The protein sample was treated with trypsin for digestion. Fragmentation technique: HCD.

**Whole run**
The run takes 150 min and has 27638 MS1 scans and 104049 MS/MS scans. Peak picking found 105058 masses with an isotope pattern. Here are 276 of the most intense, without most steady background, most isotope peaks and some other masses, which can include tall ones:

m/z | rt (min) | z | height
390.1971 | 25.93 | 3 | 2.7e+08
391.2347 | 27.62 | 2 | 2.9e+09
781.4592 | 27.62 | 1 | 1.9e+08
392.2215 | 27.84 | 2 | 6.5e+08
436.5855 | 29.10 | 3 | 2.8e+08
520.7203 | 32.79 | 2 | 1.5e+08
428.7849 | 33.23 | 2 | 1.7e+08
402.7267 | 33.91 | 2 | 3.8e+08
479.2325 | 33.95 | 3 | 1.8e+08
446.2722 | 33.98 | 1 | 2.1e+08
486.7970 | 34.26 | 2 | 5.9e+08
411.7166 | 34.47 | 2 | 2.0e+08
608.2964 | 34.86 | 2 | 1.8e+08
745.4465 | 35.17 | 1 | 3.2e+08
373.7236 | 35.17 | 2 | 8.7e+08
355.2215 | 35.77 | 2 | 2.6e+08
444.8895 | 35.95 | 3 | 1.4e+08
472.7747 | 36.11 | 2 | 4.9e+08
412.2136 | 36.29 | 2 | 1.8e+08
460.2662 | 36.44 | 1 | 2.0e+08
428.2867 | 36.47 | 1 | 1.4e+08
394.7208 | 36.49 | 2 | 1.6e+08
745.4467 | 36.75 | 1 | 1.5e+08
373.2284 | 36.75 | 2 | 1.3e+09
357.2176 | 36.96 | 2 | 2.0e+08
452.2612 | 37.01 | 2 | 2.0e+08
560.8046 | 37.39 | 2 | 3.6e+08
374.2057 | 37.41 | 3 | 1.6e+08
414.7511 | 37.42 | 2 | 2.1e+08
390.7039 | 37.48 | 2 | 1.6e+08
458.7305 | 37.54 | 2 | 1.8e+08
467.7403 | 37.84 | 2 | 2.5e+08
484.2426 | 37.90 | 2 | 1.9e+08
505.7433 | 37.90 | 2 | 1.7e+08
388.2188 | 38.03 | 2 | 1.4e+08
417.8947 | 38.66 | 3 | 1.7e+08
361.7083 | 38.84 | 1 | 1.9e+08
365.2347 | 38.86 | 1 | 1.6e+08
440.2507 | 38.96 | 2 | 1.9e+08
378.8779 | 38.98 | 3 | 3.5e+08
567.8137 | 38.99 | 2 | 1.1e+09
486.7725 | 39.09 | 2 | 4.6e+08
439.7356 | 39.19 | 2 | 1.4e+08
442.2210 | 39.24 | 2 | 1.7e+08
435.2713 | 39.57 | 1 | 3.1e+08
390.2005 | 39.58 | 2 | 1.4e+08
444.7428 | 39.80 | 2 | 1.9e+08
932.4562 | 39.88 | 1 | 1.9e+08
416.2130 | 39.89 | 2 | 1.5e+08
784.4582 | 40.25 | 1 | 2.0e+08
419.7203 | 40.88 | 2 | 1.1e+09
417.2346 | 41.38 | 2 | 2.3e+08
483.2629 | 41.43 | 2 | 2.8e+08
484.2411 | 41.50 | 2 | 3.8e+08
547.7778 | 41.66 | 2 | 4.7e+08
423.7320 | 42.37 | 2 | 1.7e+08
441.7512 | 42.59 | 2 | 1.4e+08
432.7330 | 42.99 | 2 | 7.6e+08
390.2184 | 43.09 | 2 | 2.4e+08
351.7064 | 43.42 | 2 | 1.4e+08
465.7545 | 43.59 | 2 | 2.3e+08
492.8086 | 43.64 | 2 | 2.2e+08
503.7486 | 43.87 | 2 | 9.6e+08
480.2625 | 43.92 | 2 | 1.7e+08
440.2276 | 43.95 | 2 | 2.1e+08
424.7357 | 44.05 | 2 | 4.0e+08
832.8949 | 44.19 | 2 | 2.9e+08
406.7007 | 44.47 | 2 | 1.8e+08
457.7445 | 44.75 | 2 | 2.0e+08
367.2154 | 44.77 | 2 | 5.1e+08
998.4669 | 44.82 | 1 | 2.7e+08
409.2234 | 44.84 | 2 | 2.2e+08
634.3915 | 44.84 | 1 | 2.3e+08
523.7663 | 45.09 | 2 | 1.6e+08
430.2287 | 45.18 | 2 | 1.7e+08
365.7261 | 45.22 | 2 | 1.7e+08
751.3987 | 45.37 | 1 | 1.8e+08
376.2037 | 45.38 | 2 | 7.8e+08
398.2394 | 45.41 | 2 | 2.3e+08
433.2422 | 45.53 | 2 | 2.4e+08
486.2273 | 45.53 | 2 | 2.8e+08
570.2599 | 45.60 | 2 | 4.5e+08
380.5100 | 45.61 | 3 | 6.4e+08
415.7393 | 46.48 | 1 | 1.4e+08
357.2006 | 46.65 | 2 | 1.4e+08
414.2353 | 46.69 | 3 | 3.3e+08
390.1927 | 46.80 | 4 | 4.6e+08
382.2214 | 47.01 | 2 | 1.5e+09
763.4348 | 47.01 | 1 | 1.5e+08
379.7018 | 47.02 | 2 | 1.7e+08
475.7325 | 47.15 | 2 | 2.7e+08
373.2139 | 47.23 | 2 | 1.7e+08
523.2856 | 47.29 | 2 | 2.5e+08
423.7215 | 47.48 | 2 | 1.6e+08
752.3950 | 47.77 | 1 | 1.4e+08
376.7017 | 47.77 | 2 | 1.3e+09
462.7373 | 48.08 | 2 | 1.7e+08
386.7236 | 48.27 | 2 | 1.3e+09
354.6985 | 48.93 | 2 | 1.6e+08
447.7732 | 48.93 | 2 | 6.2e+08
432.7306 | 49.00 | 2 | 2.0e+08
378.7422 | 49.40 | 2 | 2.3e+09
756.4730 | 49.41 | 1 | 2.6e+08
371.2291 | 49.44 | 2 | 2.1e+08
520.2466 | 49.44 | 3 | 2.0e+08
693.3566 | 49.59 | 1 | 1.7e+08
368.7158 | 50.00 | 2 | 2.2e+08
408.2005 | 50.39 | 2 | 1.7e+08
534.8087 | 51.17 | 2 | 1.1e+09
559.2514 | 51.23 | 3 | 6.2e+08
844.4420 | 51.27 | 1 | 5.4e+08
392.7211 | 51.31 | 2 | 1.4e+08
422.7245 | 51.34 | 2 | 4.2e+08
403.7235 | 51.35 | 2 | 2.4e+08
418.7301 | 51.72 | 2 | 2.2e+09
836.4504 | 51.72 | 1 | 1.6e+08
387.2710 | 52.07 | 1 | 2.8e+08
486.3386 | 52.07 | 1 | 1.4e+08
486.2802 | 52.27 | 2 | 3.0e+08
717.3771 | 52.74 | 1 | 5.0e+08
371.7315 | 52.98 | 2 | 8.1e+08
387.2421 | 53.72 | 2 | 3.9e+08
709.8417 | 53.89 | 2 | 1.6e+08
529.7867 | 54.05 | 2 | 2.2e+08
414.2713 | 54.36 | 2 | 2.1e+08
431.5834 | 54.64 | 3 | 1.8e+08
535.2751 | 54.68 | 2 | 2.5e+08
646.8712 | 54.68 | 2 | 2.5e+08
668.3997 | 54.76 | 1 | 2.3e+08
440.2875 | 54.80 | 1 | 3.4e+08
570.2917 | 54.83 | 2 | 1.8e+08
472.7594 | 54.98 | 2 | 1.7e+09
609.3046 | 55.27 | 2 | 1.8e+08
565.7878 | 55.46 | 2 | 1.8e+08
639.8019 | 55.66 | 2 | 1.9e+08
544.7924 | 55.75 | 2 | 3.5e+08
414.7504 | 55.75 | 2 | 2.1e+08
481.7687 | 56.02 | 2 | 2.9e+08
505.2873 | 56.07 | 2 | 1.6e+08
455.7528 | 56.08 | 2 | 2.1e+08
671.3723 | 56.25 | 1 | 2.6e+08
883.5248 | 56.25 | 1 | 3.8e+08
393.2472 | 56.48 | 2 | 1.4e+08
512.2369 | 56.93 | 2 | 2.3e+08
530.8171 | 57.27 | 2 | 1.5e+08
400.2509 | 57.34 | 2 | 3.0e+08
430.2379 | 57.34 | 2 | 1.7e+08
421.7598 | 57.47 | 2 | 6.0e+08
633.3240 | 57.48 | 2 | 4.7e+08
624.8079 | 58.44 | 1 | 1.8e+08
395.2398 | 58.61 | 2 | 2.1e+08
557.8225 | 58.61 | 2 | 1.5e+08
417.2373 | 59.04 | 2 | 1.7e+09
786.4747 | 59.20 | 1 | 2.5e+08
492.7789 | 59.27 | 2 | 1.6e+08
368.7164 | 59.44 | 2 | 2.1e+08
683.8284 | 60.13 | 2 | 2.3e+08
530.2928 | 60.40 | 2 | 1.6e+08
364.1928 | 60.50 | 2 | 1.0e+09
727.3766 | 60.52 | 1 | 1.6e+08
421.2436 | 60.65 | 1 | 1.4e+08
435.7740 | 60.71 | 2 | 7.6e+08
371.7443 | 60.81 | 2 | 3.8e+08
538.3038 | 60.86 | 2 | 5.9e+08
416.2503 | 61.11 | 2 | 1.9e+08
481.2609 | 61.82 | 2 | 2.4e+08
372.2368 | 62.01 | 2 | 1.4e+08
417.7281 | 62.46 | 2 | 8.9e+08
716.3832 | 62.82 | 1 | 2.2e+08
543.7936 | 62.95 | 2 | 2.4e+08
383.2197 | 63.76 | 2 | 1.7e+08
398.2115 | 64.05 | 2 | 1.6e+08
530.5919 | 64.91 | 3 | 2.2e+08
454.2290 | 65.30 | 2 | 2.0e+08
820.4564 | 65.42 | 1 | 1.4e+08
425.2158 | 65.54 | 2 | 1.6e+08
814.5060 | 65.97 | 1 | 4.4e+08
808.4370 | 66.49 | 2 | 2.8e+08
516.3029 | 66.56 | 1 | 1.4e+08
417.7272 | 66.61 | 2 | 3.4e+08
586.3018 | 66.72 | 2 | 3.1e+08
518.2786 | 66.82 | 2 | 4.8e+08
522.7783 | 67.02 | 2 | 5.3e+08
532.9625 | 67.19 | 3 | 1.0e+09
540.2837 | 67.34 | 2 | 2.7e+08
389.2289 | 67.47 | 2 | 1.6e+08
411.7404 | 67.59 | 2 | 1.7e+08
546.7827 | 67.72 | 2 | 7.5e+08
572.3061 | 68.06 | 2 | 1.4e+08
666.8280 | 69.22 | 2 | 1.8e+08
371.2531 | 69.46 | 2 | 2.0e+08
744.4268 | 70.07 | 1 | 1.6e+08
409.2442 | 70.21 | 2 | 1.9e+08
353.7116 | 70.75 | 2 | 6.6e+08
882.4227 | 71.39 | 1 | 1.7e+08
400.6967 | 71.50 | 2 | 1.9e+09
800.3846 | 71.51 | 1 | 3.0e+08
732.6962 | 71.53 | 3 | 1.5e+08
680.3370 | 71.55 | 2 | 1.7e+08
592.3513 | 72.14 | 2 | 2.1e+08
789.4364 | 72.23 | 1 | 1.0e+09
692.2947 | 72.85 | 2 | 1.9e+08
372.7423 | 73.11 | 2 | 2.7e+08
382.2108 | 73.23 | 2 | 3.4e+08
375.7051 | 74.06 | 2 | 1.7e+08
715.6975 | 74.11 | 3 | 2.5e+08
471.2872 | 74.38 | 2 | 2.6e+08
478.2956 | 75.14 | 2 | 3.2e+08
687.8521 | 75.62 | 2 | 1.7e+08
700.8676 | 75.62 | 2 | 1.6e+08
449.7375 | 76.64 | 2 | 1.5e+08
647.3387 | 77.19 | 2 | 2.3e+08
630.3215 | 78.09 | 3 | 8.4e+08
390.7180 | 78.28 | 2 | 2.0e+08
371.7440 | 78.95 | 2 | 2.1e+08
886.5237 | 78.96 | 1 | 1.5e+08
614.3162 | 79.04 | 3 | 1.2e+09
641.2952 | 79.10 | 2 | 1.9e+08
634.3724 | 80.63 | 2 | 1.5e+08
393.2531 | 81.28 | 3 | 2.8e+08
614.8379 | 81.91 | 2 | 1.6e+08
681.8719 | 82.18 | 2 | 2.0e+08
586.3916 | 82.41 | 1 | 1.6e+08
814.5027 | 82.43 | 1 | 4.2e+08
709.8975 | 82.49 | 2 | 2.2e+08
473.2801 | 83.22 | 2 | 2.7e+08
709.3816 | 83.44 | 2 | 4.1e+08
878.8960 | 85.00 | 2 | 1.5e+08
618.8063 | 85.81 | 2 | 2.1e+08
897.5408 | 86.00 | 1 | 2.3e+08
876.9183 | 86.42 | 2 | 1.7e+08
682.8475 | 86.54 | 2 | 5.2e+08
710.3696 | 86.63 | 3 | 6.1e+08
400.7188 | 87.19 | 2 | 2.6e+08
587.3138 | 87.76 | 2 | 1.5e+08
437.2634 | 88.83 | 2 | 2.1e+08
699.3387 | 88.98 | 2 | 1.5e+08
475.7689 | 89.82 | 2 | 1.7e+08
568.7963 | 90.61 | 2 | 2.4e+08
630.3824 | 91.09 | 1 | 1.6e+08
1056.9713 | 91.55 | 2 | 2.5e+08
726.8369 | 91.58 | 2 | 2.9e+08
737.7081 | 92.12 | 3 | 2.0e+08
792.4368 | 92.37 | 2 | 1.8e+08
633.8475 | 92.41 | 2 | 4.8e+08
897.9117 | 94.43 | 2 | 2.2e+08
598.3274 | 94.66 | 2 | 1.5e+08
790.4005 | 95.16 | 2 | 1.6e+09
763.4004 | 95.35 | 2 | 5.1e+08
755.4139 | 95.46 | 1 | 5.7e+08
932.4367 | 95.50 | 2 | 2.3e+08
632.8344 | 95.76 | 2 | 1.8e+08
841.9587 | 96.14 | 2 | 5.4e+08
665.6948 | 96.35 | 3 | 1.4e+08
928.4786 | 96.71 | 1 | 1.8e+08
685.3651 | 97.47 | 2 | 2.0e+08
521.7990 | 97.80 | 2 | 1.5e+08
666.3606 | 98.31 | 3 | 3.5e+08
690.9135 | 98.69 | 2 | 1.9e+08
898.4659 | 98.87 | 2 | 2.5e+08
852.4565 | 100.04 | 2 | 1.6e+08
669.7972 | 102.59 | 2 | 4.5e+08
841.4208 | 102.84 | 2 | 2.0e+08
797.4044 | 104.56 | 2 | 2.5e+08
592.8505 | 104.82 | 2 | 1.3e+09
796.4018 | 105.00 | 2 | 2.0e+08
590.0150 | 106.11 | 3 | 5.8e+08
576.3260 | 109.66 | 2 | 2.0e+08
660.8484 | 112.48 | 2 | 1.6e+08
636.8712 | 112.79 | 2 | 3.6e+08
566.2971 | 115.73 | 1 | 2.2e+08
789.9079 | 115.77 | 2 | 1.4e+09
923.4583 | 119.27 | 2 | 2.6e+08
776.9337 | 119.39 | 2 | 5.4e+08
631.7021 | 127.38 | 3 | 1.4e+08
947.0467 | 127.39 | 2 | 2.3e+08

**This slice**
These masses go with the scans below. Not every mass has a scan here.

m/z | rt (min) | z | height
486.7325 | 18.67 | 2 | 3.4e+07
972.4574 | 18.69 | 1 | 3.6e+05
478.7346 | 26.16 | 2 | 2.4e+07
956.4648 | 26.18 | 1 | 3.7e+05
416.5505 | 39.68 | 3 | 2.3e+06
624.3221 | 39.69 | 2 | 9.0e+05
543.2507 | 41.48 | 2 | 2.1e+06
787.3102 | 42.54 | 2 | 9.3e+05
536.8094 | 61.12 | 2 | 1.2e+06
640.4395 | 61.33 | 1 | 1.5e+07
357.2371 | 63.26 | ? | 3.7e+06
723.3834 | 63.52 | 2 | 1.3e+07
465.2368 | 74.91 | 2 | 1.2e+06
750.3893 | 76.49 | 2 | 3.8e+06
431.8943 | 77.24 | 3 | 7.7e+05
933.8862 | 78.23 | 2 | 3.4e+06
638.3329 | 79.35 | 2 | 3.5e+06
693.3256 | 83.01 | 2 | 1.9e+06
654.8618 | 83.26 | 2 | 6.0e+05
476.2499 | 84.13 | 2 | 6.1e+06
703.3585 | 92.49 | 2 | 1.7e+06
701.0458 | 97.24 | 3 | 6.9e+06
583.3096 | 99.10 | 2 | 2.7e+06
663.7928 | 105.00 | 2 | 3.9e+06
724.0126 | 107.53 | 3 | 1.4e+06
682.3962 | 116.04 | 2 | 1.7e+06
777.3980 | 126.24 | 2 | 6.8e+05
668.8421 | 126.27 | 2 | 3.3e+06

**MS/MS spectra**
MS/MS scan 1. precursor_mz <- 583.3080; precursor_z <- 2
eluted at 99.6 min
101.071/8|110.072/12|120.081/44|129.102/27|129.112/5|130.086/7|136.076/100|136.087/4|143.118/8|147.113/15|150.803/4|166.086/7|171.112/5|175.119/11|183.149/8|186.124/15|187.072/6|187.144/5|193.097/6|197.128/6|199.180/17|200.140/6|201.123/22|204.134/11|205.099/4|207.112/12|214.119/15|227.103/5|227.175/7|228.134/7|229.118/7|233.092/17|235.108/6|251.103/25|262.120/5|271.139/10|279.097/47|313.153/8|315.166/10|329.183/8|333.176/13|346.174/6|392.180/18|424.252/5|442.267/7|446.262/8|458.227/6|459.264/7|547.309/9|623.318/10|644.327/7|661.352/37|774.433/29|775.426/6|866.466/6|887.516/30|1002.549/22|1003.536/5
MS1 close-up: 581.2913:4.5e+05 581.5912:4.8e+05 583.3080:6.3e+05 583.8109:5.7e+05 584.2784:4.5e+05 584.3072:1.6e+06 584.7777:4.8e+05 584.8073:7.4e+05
Fragment matches: {"y1": 147.11, "y2": 204.13, "y3": 333.18, "y4": 446.26, "y5": 547.31, "y6": 661.35, "y7": 774.43, "y8": 887.52, "y9": 1002.55, "b2": 279.10, "b3": 392.18, "y1-H2O": 129.10, "y1-NH3": 130.09, "y2-H2O": 186.12, "y3-H2O": 315.17, "y6-NH3": 644.33, "a2": 251.10, "internal EG": 187.07, "internal LL-CO": 199.18, "internal LN-CO": 200.14, "internal DL-CO": 201.12, "internal LL": 227.18, "internal LN": 228.13, "internal DL": 229.12, "internal LNT": 329.18, "internal LLNT": 442.27, "internal NTLE": 458.23, "Y immonium": 136.08}
Proposed peptides:
1. YDLLNTLEGK | near certain

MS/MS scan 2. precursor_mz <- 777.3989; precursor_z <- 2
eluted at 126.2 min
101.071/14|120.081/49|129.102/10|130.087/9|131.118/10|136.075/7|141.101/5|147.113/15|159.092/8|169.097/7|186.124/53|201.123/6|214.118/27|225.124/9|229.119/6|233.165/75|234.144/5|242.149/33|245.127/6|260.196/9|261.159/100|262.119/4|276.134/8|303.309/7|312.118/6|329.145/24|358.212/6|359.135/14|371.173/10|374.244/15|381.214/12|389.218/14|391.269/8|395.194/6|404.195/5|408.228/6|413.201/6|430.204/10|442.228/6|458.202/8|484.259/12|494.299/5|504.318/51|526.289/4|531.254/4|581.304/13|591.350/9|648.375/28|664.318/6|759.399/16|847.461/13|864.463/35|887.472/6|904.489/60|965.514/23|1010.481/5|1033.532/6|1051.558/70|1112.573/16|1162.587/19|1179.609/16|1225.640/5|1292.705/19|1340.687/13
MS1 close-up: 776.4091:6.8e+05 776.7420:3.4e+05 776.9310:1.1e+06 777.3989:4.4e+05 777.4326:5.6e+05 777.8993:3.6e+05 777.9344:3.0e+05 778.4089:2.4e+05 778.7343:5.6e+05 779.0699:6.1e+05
Fragment matches: {"y1": 147.11, "y2": 234.14, "y3": 381.21, "y4": 494.30, "y7": 864.46, "y8": 965.51, "y9": 1112.57, "y11": 1340.69, "b2": 214.12, "b3": 329.15, "b4": 442.23, "y1-H2O": 129.10, "y1-NH3": 130.09, "b3-NH3": 312.12, "a2": 186.12, "internal PC[Carbamidomethyl]L": 371.17, "internal LIF": 374.24, "internal PC[Carbamidomethyl]LI": 484.26, "F immonium": 120.08}
Proposed peptides:
1. NVDLFTPC[Carbamidomethyl]LIFSK | very likely

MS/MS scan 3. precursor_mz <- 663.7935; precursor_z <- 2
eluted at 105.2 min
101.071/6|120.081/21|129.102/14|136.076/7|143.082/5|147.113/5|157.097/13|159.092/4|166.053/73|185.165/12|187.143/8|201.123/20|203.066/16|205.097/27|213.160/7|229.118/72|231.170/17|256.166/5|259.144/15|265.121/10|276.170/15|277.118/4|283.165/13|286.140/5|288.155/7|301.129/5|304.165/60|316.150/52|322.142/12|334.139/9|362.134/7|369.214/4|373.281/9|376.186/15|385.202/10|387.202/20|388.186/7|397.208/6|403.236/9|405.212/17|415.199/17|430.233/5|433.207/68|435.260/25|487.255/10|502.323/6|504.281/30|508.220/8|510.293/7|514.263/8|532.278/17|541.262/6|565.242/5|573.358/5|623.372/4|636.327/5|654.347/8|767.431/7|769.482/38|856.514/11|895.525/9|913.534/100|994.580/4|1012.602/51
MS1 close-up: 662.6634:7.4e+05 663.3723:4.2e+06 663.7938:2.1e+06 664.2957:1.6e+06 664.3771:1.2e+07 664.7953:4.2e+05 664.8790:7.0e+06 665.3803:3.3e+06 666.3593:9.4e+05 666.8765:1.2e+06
Fragment matches: {"y1": 166.05, "y2": 265.12, "y3": 322.14, "y4": 508.22, "y5": 565.24, "b2": 143.08, "y2-CH4SO": 201.12, "Q immonium": 101.07, "F immonium": 120.08, "W immonium": 159.09}
Proposed peptides:
1. AAQDSFAAGWGVM[Oxidation] | likely

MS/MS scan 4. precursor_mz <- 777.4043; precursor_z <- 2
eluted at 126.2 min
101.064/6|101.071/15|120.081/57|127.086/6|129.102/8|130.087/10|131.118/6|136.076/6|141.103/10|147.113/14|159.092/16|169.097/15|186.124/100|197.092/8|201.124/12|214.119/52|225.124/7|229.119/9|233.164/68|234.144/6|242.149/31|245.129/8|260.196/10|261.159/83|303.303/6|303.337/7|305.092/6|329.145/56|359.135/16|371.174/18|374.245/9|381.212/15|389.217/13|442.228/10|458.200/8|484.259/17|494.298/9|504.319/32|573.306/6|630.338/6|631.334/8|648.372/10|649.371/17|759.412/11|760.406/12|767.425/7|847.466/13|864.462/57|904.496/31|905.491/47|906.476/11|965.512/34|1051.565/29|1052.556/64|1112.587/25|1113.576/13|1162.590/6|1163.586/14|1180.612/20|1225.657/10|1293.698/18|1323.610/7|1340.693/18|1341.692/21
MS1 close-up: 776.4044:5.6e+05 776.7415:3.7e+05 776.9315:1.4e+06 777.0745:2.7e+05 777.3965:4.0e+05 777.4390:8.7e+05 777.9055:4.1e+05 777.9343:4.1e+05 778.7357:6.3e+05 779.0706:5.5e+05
Same precursor as scan 2 and at about the same time. The peaks in common include that scan's y1, y2, y3, y4, y7, y8, y9 and y11.
Fragment matches: {"y1": 147.11, "y2": 234.14, "y3": 381.21, "y4": 494.30, "y7": 864.46, "y8": 965.51, "y9": 1112.59, "y10": 1225.66, "y11": 1340.69, "b2": 214.12, "b3": 329.15, "b4": 442.23, "y1-H2O": 129.10, "y1-NH3": 130.09, "b2-NH3": 197.09, "a2": 186.12, "internal PC[Carbamidomethyl]L": 371.17, "internal LIF": 374.25, "internal PC[Carbamidomethyl]LI": 484.26, "F immonium": 120.08, "y11 isotope": 1341.69}
Proposed peptides:
1. NVDLFTPC[Carbamidomethyl]LIFSK | near certain

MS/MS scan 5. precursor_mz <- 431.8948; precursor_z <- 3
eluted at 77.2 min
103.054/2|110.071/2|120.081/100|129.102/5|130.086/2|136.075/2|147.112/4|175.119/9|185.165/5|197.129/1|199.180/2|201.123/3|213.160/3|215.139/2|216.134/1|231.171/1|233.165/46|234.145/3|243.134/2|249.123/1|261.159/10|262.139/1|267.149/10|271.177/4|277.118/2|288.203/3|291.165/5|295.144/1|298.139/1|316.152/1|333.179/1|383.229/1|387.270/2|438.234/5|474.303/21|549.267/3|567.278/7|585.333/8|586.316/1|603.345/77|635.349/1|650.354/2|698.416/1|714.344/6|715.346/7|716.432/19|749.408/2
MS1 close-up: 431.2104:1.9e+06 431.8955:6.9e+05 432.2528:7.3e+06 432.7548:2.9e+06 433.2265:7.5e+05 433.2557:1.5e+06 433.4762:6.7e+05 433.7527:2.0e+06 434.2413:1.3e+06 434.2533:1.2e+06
Fragment matches: {"y1": 147.11, "y2": 262.14, "y3": 333.18, "b2": 213.16, "y1-H2O": 129.10, "y1-NH3": 130.09, "y3-NH3": 316.15, "b4-H2O": 383.23, "a2": 185.17, "F immonium": 120.08}
Proposed peptides:
1. LVSTIDANFADK | very likely
Another precursor seems to contribute: FFEFGSK (2+, m/z 431.21): y2 234.15, y3 291.17, b2 295.14, y4 438.23, y5 567.28, y6 714.34

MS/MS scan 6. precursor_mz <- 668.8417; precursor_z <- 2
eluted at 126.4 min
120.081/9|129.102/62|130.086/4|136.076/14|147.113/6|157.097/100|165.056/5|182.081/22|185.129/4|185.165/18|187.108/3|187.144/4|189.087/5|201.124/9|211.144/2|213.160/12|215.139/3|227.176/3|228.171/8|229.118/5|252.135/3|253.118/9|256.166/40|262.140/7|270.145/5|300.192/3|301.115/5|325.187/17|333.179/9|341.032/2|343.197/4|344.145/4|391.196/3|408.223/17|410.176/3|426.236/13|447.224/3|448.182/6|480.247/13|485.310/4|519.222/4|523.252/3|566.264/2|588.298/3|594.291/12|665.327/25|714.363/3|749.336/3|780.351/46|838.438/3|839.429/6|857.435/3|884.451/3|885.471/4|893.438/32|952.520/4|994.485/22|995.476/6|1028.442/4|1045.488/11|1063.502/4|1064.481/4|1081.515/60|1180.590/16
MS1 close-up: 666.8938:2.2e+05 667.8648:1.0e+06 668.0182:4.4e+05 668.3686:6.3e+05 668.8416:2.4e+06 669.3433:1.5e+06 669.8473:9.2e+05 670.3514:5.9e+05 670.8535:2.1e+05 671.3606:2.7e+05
Compared with scan 5, the neutral mass is about 43.01 Da heavier. Shared peaks include that scan's y1, y2 and y3. Shifted by that mass: that scan's b2 to 256.17.
Fragment matches: {"y1": 147.11, "y2": 262.14, "y3": 333.18, "y4": 480.25, "y5": 594.29, "y6": 665.33, "y7": 780.35, "y8": 893.44, "y8^2+": 447.22, "y9": 994.49, "y10": 1081.52, "y11": 1180.59, "b1": 157.10, "b2": 256.17, "b3": 343.20, "b8": 857.44, "y1-NH3": 130.09, "y10-H2O": 1063.50, "y10-NH3": 1064.48, "b3-H2O": 325.19, "b4-H2O": 426.24, "b8-H2O": 839.43, "a1": 129.10, "a2": 228.17, "internal VS": 187.11, "internal TI-CO": 187.14, "internal ST": 189.09, "internal ID-CO": 201.12, "internal TI": 215.14, "internal ID": 229.12, "internal DAN": 301.12, "internal DANF": 448.18, "F immonium": 120.08}
Proposed peptides:
1. [Carbamyl]-LVSTIDANFADK | likely

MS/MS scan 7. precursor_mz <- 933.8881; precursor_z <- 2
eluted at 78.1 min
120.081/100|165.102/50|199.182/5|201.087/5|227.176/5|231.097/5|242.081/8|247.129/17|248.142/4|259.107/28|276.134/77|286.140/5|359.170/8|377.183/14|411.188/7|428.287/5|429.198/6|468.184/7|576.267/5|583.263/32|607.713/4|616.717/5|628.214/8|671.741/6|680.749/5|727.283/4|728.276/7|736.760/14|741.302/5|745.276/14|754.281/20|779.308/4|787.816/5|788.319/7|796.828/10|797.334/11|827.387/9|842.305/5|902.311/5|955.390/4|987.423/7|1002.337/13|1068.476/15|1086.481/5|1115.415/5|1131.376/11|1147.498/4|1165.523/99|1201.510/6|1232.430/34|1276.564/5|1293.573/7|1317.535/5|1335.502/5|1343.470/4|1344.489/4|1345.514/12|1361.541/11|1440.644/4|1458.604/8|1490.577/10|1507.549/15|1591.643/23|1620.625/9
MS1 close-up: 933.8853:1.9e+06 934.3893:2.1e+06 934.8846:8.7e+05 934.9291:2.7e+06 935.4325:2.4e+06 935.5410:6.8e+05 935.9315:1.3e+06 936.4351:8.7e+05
Fragment matches: {"y2": 247.13, "y8": 827.39, "y9": 987.42, "y10": 1086.48, "y11": 1201.51, "y12": 1361.54, "y13": 1490.58, "y14": 1591.64, "b2": 276.13, "b3": 377.18, "b11": 1335.50, "b13": 1507.55, "b13^2+": 754.28, "b14": 1620.63, "y10-H2O": 1068.48, "b2-NH3": 259.11, "b3-H2O": 359.17, "b13-H2O^2+": 745.28, "a2": 248.14, "internal II-CO": 199.18, "internal II": 227.18, "internal TE": 231.10, "internal GDI": 286.14, "F immonium": 120.08}
Proposed peptides:
1. FQTEC[Carbamidomethyl]DVC[Carbamidomethyl]HGTGDIID | near certain

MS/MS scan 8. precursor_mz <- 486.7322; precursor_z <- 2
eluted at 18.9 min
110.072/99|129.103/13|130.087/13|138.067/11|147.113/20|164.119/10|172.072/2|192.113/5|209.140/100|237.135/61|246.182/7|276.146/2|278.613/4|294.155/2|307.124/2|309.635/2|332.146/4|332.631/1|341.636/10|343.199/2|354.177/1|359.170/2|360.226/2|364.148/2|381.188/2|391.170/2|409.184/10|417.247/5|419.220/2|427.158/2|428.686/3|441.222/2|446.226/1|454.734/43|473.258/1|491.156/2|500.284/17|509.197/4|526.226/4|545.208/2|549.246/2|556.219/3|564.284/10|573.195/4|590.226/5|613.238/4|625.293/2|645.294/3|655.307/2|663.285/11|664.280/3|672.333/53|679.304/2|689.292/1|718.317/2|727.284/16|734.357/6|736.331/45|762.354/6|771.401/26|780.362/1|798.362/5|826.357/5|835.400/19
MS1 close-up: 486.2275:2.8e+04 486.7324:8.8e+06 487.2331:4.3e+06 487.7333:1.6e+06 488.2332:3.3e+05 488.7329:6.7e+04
Fragment matches: {"y1": 147.11, "y2": 246.18, "y3": 360.23, "y4": 417.25, "y5": 564.28, "y6": 679.30, "y7": 736.33, "y8": 835.40, "b2": 237.14, "b3": 294.16, "b4": 409.18, "b5": 556.22, "b5^2+": 278.61, "b6": 613.24, "b6^2+": 307.12, "b7": 727.28, "b7^2+": 364.15, "b8": 826.36, "y1-H2O": 129.10, "y1-NH3": 130.09, "y3-NH3": 343.20, "y5-CH4SO": 500.28, "y7-CH4SO": 672.33, "y7-H2O": 718.32, "y8-CH4SO": 771.40, "b3-H2O": 276.15, "b4-H2O": 391.17, "b6-CH4SO": 549.25, "b7-CH4SO": 663.29, "b8-CH4SO": 762.35, "a2": 209.14, "a4": 381.19, "a8": 798.36, "precursor-CH4SO^2+": 454.73, "internal GN": 172.07, "H immonium": 110.07}
Proposed peptides:
1. HVGDM[Oxidation]GNVK | near certain

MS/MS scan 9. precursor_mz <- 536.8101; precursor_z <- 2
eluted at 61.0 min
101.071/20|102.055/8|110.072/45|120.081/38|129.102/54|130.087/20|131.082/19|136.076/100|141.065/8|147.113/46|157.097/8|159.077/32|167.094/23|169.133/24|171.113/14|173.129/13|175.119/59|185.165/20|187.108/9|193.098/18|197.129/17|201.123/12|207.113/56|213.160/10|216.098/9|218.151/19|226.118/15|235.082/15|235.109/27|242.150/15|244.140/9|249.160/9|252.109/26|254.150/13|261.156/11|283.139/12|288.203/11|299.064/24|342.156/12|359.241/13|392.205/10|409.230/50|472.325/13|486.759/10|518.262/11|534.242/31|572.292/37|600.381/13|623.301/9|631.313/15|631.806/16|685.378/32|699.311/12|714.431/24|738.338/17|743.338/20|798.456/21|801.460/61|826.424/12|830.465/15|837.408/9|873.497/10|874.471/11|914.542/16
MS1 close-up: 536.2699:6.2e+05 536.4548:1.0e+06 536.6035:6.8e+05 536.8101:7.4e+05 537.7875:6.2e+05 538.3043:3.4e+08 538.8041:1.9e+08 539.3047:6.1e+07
Fragment matches: {"y1": 175.12, "y2": 288.20, "y3": 359.24, "y4": 472.33, "y5": 600.38, "y6": 714.43, "y7": 801.46, "y8": 914.54, "b2": 159.08, "b2-H2O": 141.07, "b3-H2O": 254.15, "a2": 131.08, "Q immonium": 101.07}
Proposed peptides:
1. GTLSNQIAIR | near certain

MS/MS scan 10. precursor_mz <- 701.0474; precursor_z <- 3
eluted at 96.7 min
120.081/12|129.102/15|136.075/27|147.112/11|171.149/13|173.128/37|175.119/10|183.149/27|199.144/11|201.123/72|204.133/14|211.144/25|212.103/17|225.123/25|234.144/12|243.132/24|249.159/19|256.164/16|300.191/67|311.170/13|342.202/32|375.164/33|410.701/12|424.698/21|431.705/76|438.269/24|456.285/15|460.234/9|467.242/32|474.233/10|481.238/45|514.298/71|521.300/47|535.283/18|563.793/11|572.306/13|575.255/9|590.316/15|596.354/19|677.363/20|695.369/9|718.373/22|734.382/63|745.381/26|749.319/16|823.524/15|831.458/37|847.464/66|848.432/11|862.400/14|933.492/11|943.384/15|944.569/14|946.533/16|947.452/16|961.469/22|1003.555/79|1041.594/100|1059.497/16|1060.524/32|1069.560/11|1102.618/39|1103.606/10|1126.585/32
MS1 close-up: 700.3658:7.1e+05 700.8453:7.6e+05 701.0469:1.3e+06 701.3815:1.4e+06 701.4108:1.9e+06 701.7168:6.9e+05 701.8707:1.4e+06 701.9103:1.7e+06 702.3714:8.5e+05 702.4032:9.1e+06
Fragment matches: {"y1": 147.11, "y2": 234.14, "y5": 590.32, "y6": 718.37, "y7": 831.46, "y9": 1041.59, "y9^2+": 521.30, "b2": 211.14, "b8": 862.40, "b8^2+": 431.71, "b9": 961.47, "b9^2+": 481.24, "b10": 1060.52, "y1-H2O": 129.10, "y5-H2O": 572.31, "b5-H2O": 535.28, "a2": 183.15, "precursor-NH3^3+": 695.37, "internal PNV": 311.17}
Proposed peptides:
1. IPNVEGHDVVPLLQNEISK | near certain

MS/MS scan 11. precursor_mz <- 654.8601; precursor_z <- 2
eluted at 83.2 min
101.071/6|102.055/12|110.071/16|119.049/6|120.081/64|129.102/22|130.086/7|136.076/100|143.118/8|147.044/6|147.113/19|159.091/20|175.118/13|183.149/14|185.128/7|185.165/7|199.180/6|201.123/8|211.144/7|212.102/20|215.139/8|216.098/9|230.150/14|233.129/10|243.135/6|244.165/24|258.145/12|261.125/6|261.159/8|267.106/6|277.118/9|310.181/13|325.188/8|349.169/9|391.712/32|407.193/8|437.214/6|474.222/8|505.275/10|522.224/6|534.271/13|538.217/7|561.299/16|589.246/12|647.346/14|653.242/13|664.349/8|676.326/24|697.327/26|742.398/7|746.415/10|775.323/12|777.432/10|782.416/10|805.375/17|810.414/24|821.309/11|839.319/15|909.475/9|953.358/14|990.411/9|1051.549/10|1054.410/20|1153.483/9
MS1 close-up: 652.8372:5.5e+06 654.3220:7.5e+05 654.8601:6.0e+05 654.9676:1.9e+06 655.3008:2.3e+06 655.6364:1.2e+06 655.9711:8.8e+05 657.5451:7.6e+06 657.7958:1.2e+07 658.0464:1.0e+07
Fragment matches: {"y1": 147.11, "y2": 244.17, "y7": 742.40, "b2": 212.10, "b3": 325.19, "b7": 810.41, "b8": 909.48, "y1-H2O": 129.10, "y1-NH3": 130.09, "Q immonium": 101.07, "E immonium": 102.06}
Proposed peptides:
1. PNLELDQVGVPK | very likely

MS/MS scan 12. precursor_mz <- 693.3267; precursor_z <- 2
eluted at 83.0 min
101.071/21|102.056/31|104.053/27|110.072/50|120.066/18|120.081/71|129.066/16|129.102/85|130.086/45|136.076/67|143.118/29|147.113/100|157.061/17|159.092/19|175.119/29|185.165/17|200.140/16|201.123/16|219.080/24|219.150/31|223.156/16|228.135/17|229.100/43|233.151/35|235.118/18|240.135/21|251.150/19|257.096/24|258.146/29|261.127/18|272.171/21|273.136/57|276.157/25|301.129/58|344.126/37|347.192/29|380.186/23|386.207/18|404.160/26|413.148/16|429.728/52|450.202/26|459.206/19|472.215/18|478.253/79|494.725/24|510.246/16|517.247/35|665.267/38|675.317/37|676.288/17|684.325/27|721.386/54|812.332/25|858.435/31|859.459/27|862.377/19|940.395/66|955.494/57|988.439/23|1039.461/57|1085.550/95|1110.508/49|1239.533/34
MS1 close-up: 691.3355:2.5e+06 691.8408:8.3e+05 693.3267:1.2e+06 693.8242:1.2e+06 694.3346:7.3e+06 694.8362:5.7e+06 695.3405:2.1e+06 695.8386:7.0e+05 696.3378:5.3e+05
Fragment matches: {"y1": 147.11, "y2": 276.16, "y3": 347.19, "y6": 721.39, "y7": 858.44, "y7^2+": 429.73, "y8": 955.49, "y8^2+": 478.25, "b2": 257.10, "b3": 344.13, "b6": 665.27, "b7": 812.33, "b8": 940.40, "b9": 1039.46, "b10": 1110.51, "b11": 1239.53, "y1-H2O": 129.10, "y1-NH3": 130.09, "y2-H2O": 258.15, "b4-H2O": 413.15, "a2": 229.10, "precursor-H2O^2+": 684.33, "internal QV-CO": 200.14, "internal IS": 201.12, "internal QV": 228.14, "internal PH": 235.12, "internal PHFQ": 510.25, "Q immonium": 101.07, "E immonium": 102.06, "H immonium": 110.07, "F immonium": 120.08}
Proposed peptides:
1. C[Pyro-carbamidomethyl]ISSPHFQVAEK | likely

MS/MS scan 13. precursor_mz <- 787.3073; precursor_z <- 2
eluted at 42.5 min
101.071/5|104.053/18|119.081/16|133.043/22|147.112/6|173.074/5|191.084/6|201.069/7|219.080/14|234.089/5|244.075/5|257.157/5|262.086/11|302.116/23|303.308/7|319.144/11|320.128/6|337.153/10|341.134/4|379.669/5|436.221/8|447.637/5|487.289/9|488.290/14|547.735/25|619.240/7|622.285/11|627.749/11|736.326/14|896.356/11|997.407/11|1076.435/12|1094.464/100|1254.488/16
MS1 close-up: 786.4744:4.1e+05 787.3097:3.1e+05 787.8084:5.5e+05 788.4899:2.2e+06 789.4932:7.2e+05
Fragment matches: {"y1": 147.11, "y4": 436.22, "y6": 622.29, "y7": 736.33, "y8": 896.36, "y9": 997.41, "y10": 1094.46, "y10^2+": 547.74, "y11": 1254.49, "y11^2+": 627.75, "b2": 219.08, "b3": 320.13, "y11-NH3^2+": 619.24, "b2-H2O": 201.07, "b3-H2O": 302.12, "a2": 191.08, "internal TC[Carbamidomethyl]-CO": 234.09, "internal TC[Carbamidomethyl]-H2O": 244.08, "internal TC[Carbamidomethyl]": 262.09, "M immonium": 104.05, "C(cam) immonium": 133.04}
Proposed peptides:
1. MSTC[Carbamidomethyl]PTC[Carbamidomethyl]NGEGTMK | near certain

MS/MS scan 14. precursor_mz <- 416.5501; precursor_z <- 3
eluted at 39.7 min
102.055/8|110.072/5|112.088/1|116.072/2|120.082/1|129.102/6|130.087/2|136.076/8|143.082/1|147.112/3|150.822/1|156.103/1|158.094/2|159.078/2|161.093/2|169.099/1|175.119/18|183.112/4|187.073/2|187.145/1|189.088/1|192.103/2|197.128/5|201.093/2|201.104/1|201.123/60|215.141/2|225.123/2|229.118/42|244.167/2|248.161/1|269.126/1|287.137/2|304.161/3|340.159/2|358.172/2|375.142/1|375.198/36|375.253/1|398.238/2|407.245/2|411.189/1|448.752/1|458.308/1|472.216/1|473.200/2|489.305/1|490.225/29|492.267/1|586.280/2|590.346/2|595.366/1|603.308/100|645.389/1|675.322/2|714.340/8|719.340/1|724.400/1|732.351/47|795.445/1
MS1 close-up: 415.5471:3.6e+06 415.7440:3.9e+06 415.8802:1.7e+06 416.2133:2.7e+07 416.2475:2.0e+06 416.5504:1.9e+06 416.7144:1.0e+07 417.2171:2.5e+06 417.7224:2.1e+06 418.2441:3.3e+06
Fragment matches: {"y1": 175.12, "y4": 458.31, "y5": 595.37, "y7": 795.45, "y8^2+": 448.75, "y9^2+": 492.27, "y1-NH3": 158.09, "E immonium": 102.06, "H immonium": 110.07, "R-NH3 immonium": 112.09, "Y immonium": 136.08}
Proposed peptides:
1. YTSTAEHVAIR | very likely

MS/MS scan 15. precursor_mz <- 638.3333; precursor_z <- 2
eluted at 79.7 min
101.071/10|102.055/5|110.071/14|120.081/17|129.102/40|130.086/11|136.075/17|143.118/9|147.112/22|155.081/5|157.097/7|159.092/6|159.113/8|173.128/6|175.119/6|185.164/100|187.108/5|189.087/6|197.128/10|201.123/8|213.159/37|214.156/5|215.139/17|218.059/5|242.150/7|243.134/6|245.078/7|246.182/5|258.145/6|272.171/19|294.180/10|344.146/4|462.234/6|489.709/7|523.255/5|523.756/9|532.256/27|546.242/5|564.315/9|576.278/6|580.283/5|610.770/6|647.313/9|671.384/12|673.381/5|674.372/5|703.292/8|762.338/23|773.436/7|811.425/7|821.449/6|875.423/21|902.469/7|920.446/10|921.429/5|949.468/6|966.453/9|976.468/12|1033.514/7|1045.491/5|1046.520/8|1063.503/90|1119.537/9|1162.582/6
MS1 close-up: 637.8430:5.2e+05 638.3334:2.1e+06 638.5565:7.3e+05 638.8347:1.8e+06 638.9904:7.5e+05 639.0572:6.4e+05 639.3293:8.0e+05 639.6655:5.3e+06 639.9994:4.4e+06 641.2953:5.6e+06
Fragment matches: {"y1": 147.11, "y4": 462.23, "y5": 576.28, "y6": 647.31, "y7": 762.34, "y8": 875.42, "y9": 976.47, "y10": 1063.50, "y10^2+": 532.26, "b2": 213.16, "y1-H2O": 129.10, "y1-NH3": 130.09, "y10-H2O": 1045.49, "y10-H2O^2+": 523.26, "a2": 185.16, "internal VS-CO": 159.11, "internal VS": 187.11, "internal ST": 189.09, "internal TI-H2O": 197.13, "internal TI": 215.14, "F immonium": 120.08}
Proposed peptides:
1. LVSTIDANFAD[Dehydrated]K | very likely

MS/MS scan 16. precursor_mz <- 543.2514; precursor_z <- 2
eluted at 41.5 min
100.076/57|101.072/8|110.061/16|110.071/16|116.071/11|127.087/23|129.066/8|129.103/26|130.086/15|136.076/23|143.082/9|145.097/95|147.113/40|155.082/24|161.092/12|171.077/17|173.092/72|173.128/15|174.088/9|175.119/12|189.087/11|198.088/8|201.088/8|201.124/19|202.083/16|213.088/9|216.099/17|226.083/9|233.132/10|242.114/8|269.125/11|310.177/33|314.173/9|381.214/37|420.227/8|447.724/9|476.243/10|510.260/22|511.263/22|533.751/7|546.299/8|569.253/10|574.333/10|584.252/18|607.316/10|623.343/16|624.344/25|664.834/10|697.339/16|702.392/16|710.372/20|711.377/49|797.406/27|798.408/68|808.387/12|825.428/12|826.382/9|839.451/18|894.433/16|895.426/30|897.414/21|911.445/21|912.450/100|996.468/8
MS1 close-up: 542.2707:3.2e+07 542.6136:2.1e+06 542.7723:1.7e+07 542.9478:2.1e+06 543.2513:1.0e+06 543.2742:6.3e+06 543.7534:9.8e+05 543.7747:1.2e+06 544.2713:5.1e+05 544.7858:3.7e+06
Fragment matches: {"y1": 147.11, "y2": 310.18, "y5": 584.25, "y6": 697.34, "y7": 826.38, "y8": 897.41, "b2": 189.09, "y1-H2O": 129.10, "y1-NH3": 130.09, "b2-H2O": 171.08, "b3-H2O": 242.11, "a2": 161.09, "Y immonium": 136.08}
Proposed peptides:
1. STAEIGC[Carbamidomethyl]GYK | near certain

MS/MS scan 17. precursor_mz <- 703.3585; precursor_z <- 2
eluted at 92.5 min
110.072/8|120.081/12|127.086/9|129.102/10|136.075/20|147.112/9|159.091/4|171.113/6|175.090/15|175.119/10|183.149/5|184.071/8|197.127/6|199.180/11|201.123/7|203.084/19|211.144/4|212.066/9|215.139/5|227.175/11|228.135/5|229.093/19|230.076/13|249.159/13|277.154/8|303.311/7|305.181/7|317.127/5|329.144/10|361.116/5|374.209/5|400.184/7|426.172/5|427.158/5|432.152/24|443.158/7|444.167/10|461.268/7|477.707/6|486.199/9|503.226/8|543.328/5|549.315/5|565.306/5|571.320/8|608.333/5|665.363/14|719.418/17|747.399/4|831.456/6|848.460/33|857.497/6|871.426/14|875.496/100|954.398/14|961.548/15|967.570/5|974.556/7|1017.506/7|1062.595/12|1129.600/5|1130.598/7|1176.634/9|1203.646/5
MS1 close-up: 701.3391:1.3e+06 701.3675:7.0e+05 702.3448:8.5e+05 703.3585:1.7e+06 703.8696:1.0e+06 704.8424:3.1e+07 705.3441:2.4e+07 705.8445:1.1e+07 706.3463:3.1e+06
Fragment matches: {"y1": 147.11, "y3": 305.18, "y5": 461.27, "y6": 608.33, "y7": 665.36, "y9": 875.50, "y10": 974.56, "y12": 1203.65, "b2": 203.08, "b3": 317.13, "b4": 432.15, "y1-H2O": 129.10, "y2-NH3": 201.12, "y9-H2O": 857.50, "a2": 175.09, "internal NDV": 329.14, "internal MND": 361.12, "internal PLGFGV": 571.32, "F immonium": 120.08}
Proposed peptides:
1. AMNDVPLGFGVSAK | near certain

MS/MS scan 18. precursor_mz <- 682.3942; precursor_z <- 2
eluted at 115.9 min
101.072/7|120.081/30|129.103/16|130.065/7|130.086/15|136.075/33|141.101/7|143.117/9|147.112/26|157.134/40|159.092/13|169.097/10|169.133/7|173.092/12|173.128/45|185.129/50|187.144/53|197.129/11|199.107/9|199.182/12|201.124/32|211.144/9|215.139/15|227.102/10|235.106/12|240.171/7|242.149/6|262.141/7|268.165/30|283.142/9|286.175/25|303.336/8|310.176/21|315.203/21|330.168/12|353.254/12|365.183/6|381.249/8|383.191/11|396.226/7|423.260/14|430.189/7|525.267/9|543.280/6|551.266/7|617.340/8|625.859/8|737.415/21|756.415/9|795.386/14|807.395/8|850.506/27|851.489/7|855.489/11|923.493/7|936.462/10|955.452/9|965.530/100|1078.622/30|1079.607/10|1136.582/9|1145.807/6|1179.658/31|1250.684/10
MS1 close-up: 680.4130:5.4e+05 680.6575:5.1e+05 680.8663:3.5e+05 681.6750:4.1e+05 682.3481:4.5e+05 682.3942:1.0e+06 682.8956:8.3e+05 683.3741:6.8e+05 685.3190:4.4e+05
Fragment matches: {"y1": 147.11, "y2": 310.18, "y3": 423.26, "y6": 737.42, "y7": 850.51, "y8": 965.53, "y9": 1078.62, "y10": 1179.66, "y11": 1250.68, "y11^2+": 625.86, "b2": 185.13, "b3": 286.18, "y1-H2O": 129.10, "y1-NH3": 130.09, "y11-NH3^2+": 617.34, "b3-H2O": 268.17, "b4-H2O": 381.25, "a2": 157.13, "internal AT": 173.09, "internal SL-CO": 173.13, "internal TI-CO": 187.14, "internal TI-H2O": 197.13, "internal SL": 201.12, "internal TI": 215.14, "internal TID": 330.17, "Y immonium": 136.08}
Proposed peptides:
1. LATIDLNSLLYK | near certain

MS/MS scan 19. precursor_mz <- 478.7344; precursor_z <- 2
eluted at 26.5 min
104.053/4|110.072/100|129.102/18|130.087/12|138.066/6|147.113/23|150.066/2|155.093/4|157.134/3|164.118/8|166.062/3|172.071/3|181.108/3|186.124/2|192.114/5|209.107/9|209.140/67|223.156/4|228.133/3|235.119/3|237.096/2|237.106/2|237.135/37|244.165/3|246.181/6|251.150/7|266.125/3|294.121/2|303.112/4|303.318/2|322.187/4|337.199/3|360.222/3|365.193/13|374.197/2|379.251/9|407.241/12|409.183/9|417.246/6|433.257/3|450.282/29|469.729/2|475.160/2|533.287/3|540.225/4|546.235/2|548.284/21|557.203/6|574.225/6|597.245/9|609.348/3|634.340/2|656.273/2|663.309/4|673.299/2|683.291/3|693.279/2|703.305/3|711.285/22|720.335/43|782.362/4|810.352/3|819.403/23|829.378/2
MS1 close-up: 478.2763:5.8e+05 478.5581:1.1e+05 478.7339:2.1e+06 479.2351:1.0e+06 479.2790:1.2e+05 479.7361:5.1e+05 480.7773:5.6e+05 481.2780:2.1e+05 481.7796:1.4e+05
Against scan 8, the neutral mass is about 16.00 Da lighter. Shared peaks include that scan's b2, b4, y1, y2, y3 and y4. Shifted by that mass: that scan's b5 to 540.23, b6 to 597.25, b7 to 711.29, b8 to 810.35, y5 to 548.28.
Fragment matches: {"y1": 147.11, "y2": 246.18, "y3": 360.22, "y4": 417.25, "y5": 548.28, "y6": 663.31, "y7": 720.34, "y8": 819.40, "b2": 237.14, "b4": 409.18, "b5": 540.23, "b6": 597.25, "b7": 711.29, "b8": 810.35, "y1-H2O": 129.10, "y1-NH3": 130.09, "y7-NH3": 703.31, "b7-H2O": 693.28, "a2": 209.14, "a7": 683.29, "a8": 782.36, "precursor-H2O^2+": 469.73, "internal GN": 172.07, "internal MGN": 303.11, "M immonium": 104.05, "H immonium": 110.07}
Proposed peptides:
1. HVGDMGNVK | near certain

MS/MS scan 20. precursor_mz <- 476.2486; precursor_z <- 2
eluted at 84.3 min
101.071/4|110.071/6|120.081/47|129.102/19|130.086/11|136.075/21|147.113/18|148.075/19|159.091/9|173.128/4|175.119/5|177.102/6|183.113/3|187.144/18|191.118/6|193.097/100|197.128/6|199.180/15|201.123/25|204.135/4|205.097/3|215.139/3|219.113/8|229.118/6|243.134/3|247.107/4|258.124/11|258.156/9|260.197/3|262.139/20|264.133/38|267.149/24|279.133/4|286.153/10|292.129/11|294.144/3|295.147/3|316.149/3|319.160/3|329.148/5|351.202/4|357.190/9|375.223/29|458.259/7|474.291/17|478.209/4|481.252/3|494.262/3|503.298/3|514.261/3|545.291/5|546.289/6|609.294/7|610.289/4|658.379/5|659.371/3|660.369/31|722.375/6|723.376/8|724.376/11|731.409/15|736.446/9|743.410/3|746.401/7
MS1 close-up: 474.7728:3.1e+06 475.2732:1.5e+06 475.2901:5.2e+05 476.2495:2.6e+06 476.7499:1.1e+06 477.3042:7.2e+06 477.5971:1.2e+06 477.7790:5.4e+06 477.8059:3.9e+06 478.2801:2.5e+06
Fragment matches: no ion series assigned
Proposed peptides: unassigned

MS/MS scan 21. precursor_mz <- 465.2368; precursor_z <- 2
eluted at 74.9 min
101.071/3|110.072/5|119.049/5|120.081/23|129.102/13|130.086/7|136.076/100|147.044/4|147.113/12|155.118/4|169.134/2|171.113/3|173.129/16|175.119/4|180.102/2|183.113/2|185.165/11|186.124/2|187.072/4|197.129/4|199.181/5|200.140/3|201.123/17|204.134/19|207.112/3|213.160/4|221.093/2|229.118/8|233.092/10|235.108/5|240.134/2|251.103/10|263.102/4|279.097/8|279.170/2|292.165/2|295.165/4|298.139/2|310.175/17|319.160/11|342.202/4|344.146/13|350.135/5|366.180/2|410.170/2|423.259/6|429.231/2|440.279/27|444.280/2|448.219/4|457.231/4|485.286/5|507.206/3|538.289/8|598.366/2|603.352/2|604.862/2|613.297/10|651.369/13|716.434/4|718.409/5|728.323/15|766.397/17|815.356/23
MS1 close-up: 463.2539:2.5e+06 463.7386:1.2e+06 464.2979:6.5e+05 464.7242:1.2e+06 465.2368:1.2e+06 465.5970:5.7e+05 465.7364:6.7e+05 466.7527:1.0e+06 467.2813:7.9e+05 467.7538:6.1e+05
Fragment matches: {"y1": 147.11, "y2": 310.18, "y3": 423.26, "y4": 538.29, "y5": 651.37, "y6": 766.40, "b2": 279.10, "b4": 507.21, "y1-H2O": 129.10, "y1-NH3": 130.09, "y2-H2O": 292.17, "a2": 251.10, "internal IDI": 342.20, "internal DID": 344.15, "internal DIDI": 457.23, "Y immonium": 136.08}
Proposed peptides:
1. YDIDIYK | near certain

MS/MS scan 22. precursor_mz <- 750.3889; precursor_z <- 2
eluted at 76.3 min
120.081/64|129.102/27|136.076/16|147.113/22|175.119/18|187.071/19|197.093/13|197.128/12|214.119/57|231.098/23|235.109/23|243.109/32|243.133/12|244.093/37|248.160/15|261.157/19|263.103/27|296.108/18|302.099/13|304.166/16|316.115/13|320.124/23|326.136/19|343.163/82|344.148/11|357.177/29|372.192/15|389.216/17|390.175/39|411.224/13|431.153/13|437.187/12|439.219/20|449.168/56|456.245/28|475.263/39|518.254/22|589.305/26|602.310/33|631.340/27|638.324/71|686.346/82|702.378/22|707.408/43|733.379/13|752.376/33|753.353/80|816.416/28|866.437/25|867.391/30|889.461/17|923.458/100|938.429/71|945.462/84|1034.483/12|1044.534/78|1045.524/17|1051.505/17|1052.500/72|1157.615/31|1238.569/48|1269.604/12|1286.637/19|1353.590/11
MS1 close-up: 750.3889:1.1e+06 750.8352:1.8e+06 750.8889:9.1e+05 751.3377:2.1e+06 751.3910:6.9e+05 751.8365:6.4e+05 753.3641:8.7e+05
Fragment matches: {"y1": 147.11, "y2": 261.16, "y3": 389.22, "y4": 518.25, "y5": 631.34, "y6": 702.38, "y7": 816.42, "y8": 945.46, "y9": 1044.53, "y10": 1157.62, "y11": 1286.64, "b2": 214.12, "b3": 343.16, "b4": 456.25, "y1-H2O": 129.10, "y3-NH3": 372.19, "b2-NH3": 197.09, "b3-NH3": 326.14, "b4-NH3": 439.22, "internal NEL": 357.18}
Proposed peptides:
1. VNELVENALEQNK | near certain
Another precursor seems to contribute: FDGEEGLDYGGVSR (2+, m/z 750.84): y1 175.12, b2 263.10, b3 320.12, b4 449.17, y5 475.26, y6 638.32, y7 753.35, y8 866.44, y9 923.46, y10 1052.50, y12 1238.57, y13 1353.59

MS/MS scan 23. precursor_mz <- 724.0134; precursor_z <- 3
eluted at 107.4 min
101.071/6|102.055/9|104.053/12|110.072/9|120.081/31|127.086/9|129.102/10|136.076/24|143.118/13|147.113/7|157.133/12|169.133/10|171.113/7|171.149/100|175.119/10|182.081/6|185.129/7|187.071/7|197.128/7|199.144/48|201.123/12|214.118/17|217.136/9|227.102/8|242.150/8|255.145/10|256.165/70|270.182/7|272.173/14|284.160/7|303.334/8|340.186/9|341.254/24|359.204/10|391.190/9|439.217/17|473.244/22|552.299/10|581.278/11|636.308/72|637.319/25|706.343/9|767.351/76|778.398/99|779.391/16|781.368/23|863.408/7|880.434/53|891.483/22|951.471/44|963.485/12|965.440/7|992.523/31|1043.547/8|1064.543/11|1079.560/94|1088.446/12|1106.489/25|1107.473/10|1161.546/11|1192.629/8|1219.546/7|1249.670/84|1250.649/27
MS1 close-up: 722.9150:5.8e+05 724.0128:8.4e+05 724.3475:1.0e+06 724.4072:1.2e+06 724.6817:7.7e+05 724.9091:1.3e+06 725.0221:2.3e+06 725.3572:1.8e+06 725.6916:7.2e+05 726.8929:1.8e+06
Fragment matches: {"y1": 175.12, "y2": 272.17, "y3": 359.20, "y4": 473.24, "y5": 636.31, "y6": 767.35, "y7": 880.43, "y8": 951.47, "y9": 1064.54, "y16^2+": 863.41, "b2": 214.12, "b12": 1106.49, "b13": 1219.55, "y2-NH3": 255.15, "b7-H2O": 581.28, "b12-H2O": 1088.45, "E immonium": 102.06, "M immonium": 104.05, "F immonium": 120.08, "Y immonium": 136.08}
Proposed peptides:
1. VNSSGPGSSFGELALMYNSPR | near certain

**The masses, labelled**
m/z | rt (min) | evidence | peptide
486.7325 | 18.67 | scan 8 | HVGDM[Oxidation]GNVK
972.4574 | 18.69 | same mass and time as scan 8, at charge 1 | HVGDM[Oxidation]GNVK
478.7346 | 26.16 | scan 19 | HVGDMGNVK
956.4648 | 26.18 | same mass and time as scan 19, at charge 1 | HVGDMGNVK
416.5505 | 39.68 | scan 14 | YTSTAEHVAIR
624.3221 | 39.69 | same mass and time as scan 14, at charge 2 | YTSTAEHVAIR
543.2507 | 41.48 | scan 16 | STAEIGC[Carbamidomethyl]GYK
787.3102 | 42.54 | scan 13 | MSTC[Carbamidomethyl]PTC[Carbamidomethyl]NGEGTMK
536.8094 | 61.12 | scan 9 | GTLSNQIAIR
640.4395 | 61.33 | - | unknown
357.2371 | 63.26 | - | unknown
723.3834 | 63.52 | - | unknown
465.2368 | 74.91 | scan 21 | YDIDIYK
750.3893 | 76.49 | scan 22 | VNELVENALEQNK
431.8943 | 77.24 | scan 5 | LVSTIDANFADK
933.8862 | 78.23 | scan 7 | FQTEC[Carbamidomethyl]DVC[Carbamidomethyl]HGTGDIID
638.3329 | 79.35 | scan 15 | LVSTIDANFAD[Dehydrated]K
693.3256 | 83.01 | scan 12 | C[Pyro-carbamidomethyl]ISSPHFQVAEK (uncertain)
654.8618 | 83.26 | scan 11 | PNLELDQVGVPK
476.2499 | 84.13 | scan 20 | unknown
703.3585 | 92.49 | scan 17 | AMNDVPLGFGVSAK
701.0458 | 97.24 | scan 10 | IPNVEGHDVVPLLQNEISK
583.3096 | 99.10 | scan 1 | YDLLNTLEGK
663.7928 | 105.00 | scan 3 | AAQDSFAAGWGVM[Oxidation] (uncertain)
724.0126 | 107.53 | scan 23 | VNSSGPGSSFGELALMYNSPR
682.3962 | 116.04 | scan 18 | LATIDLNSLLYK
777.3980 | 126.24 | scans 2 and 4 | NVDLFTPC[Carbamidomethyl]LIFSK
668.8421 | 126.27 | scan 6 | [Carbamyl]-LVSTIDANFADK (uncertain)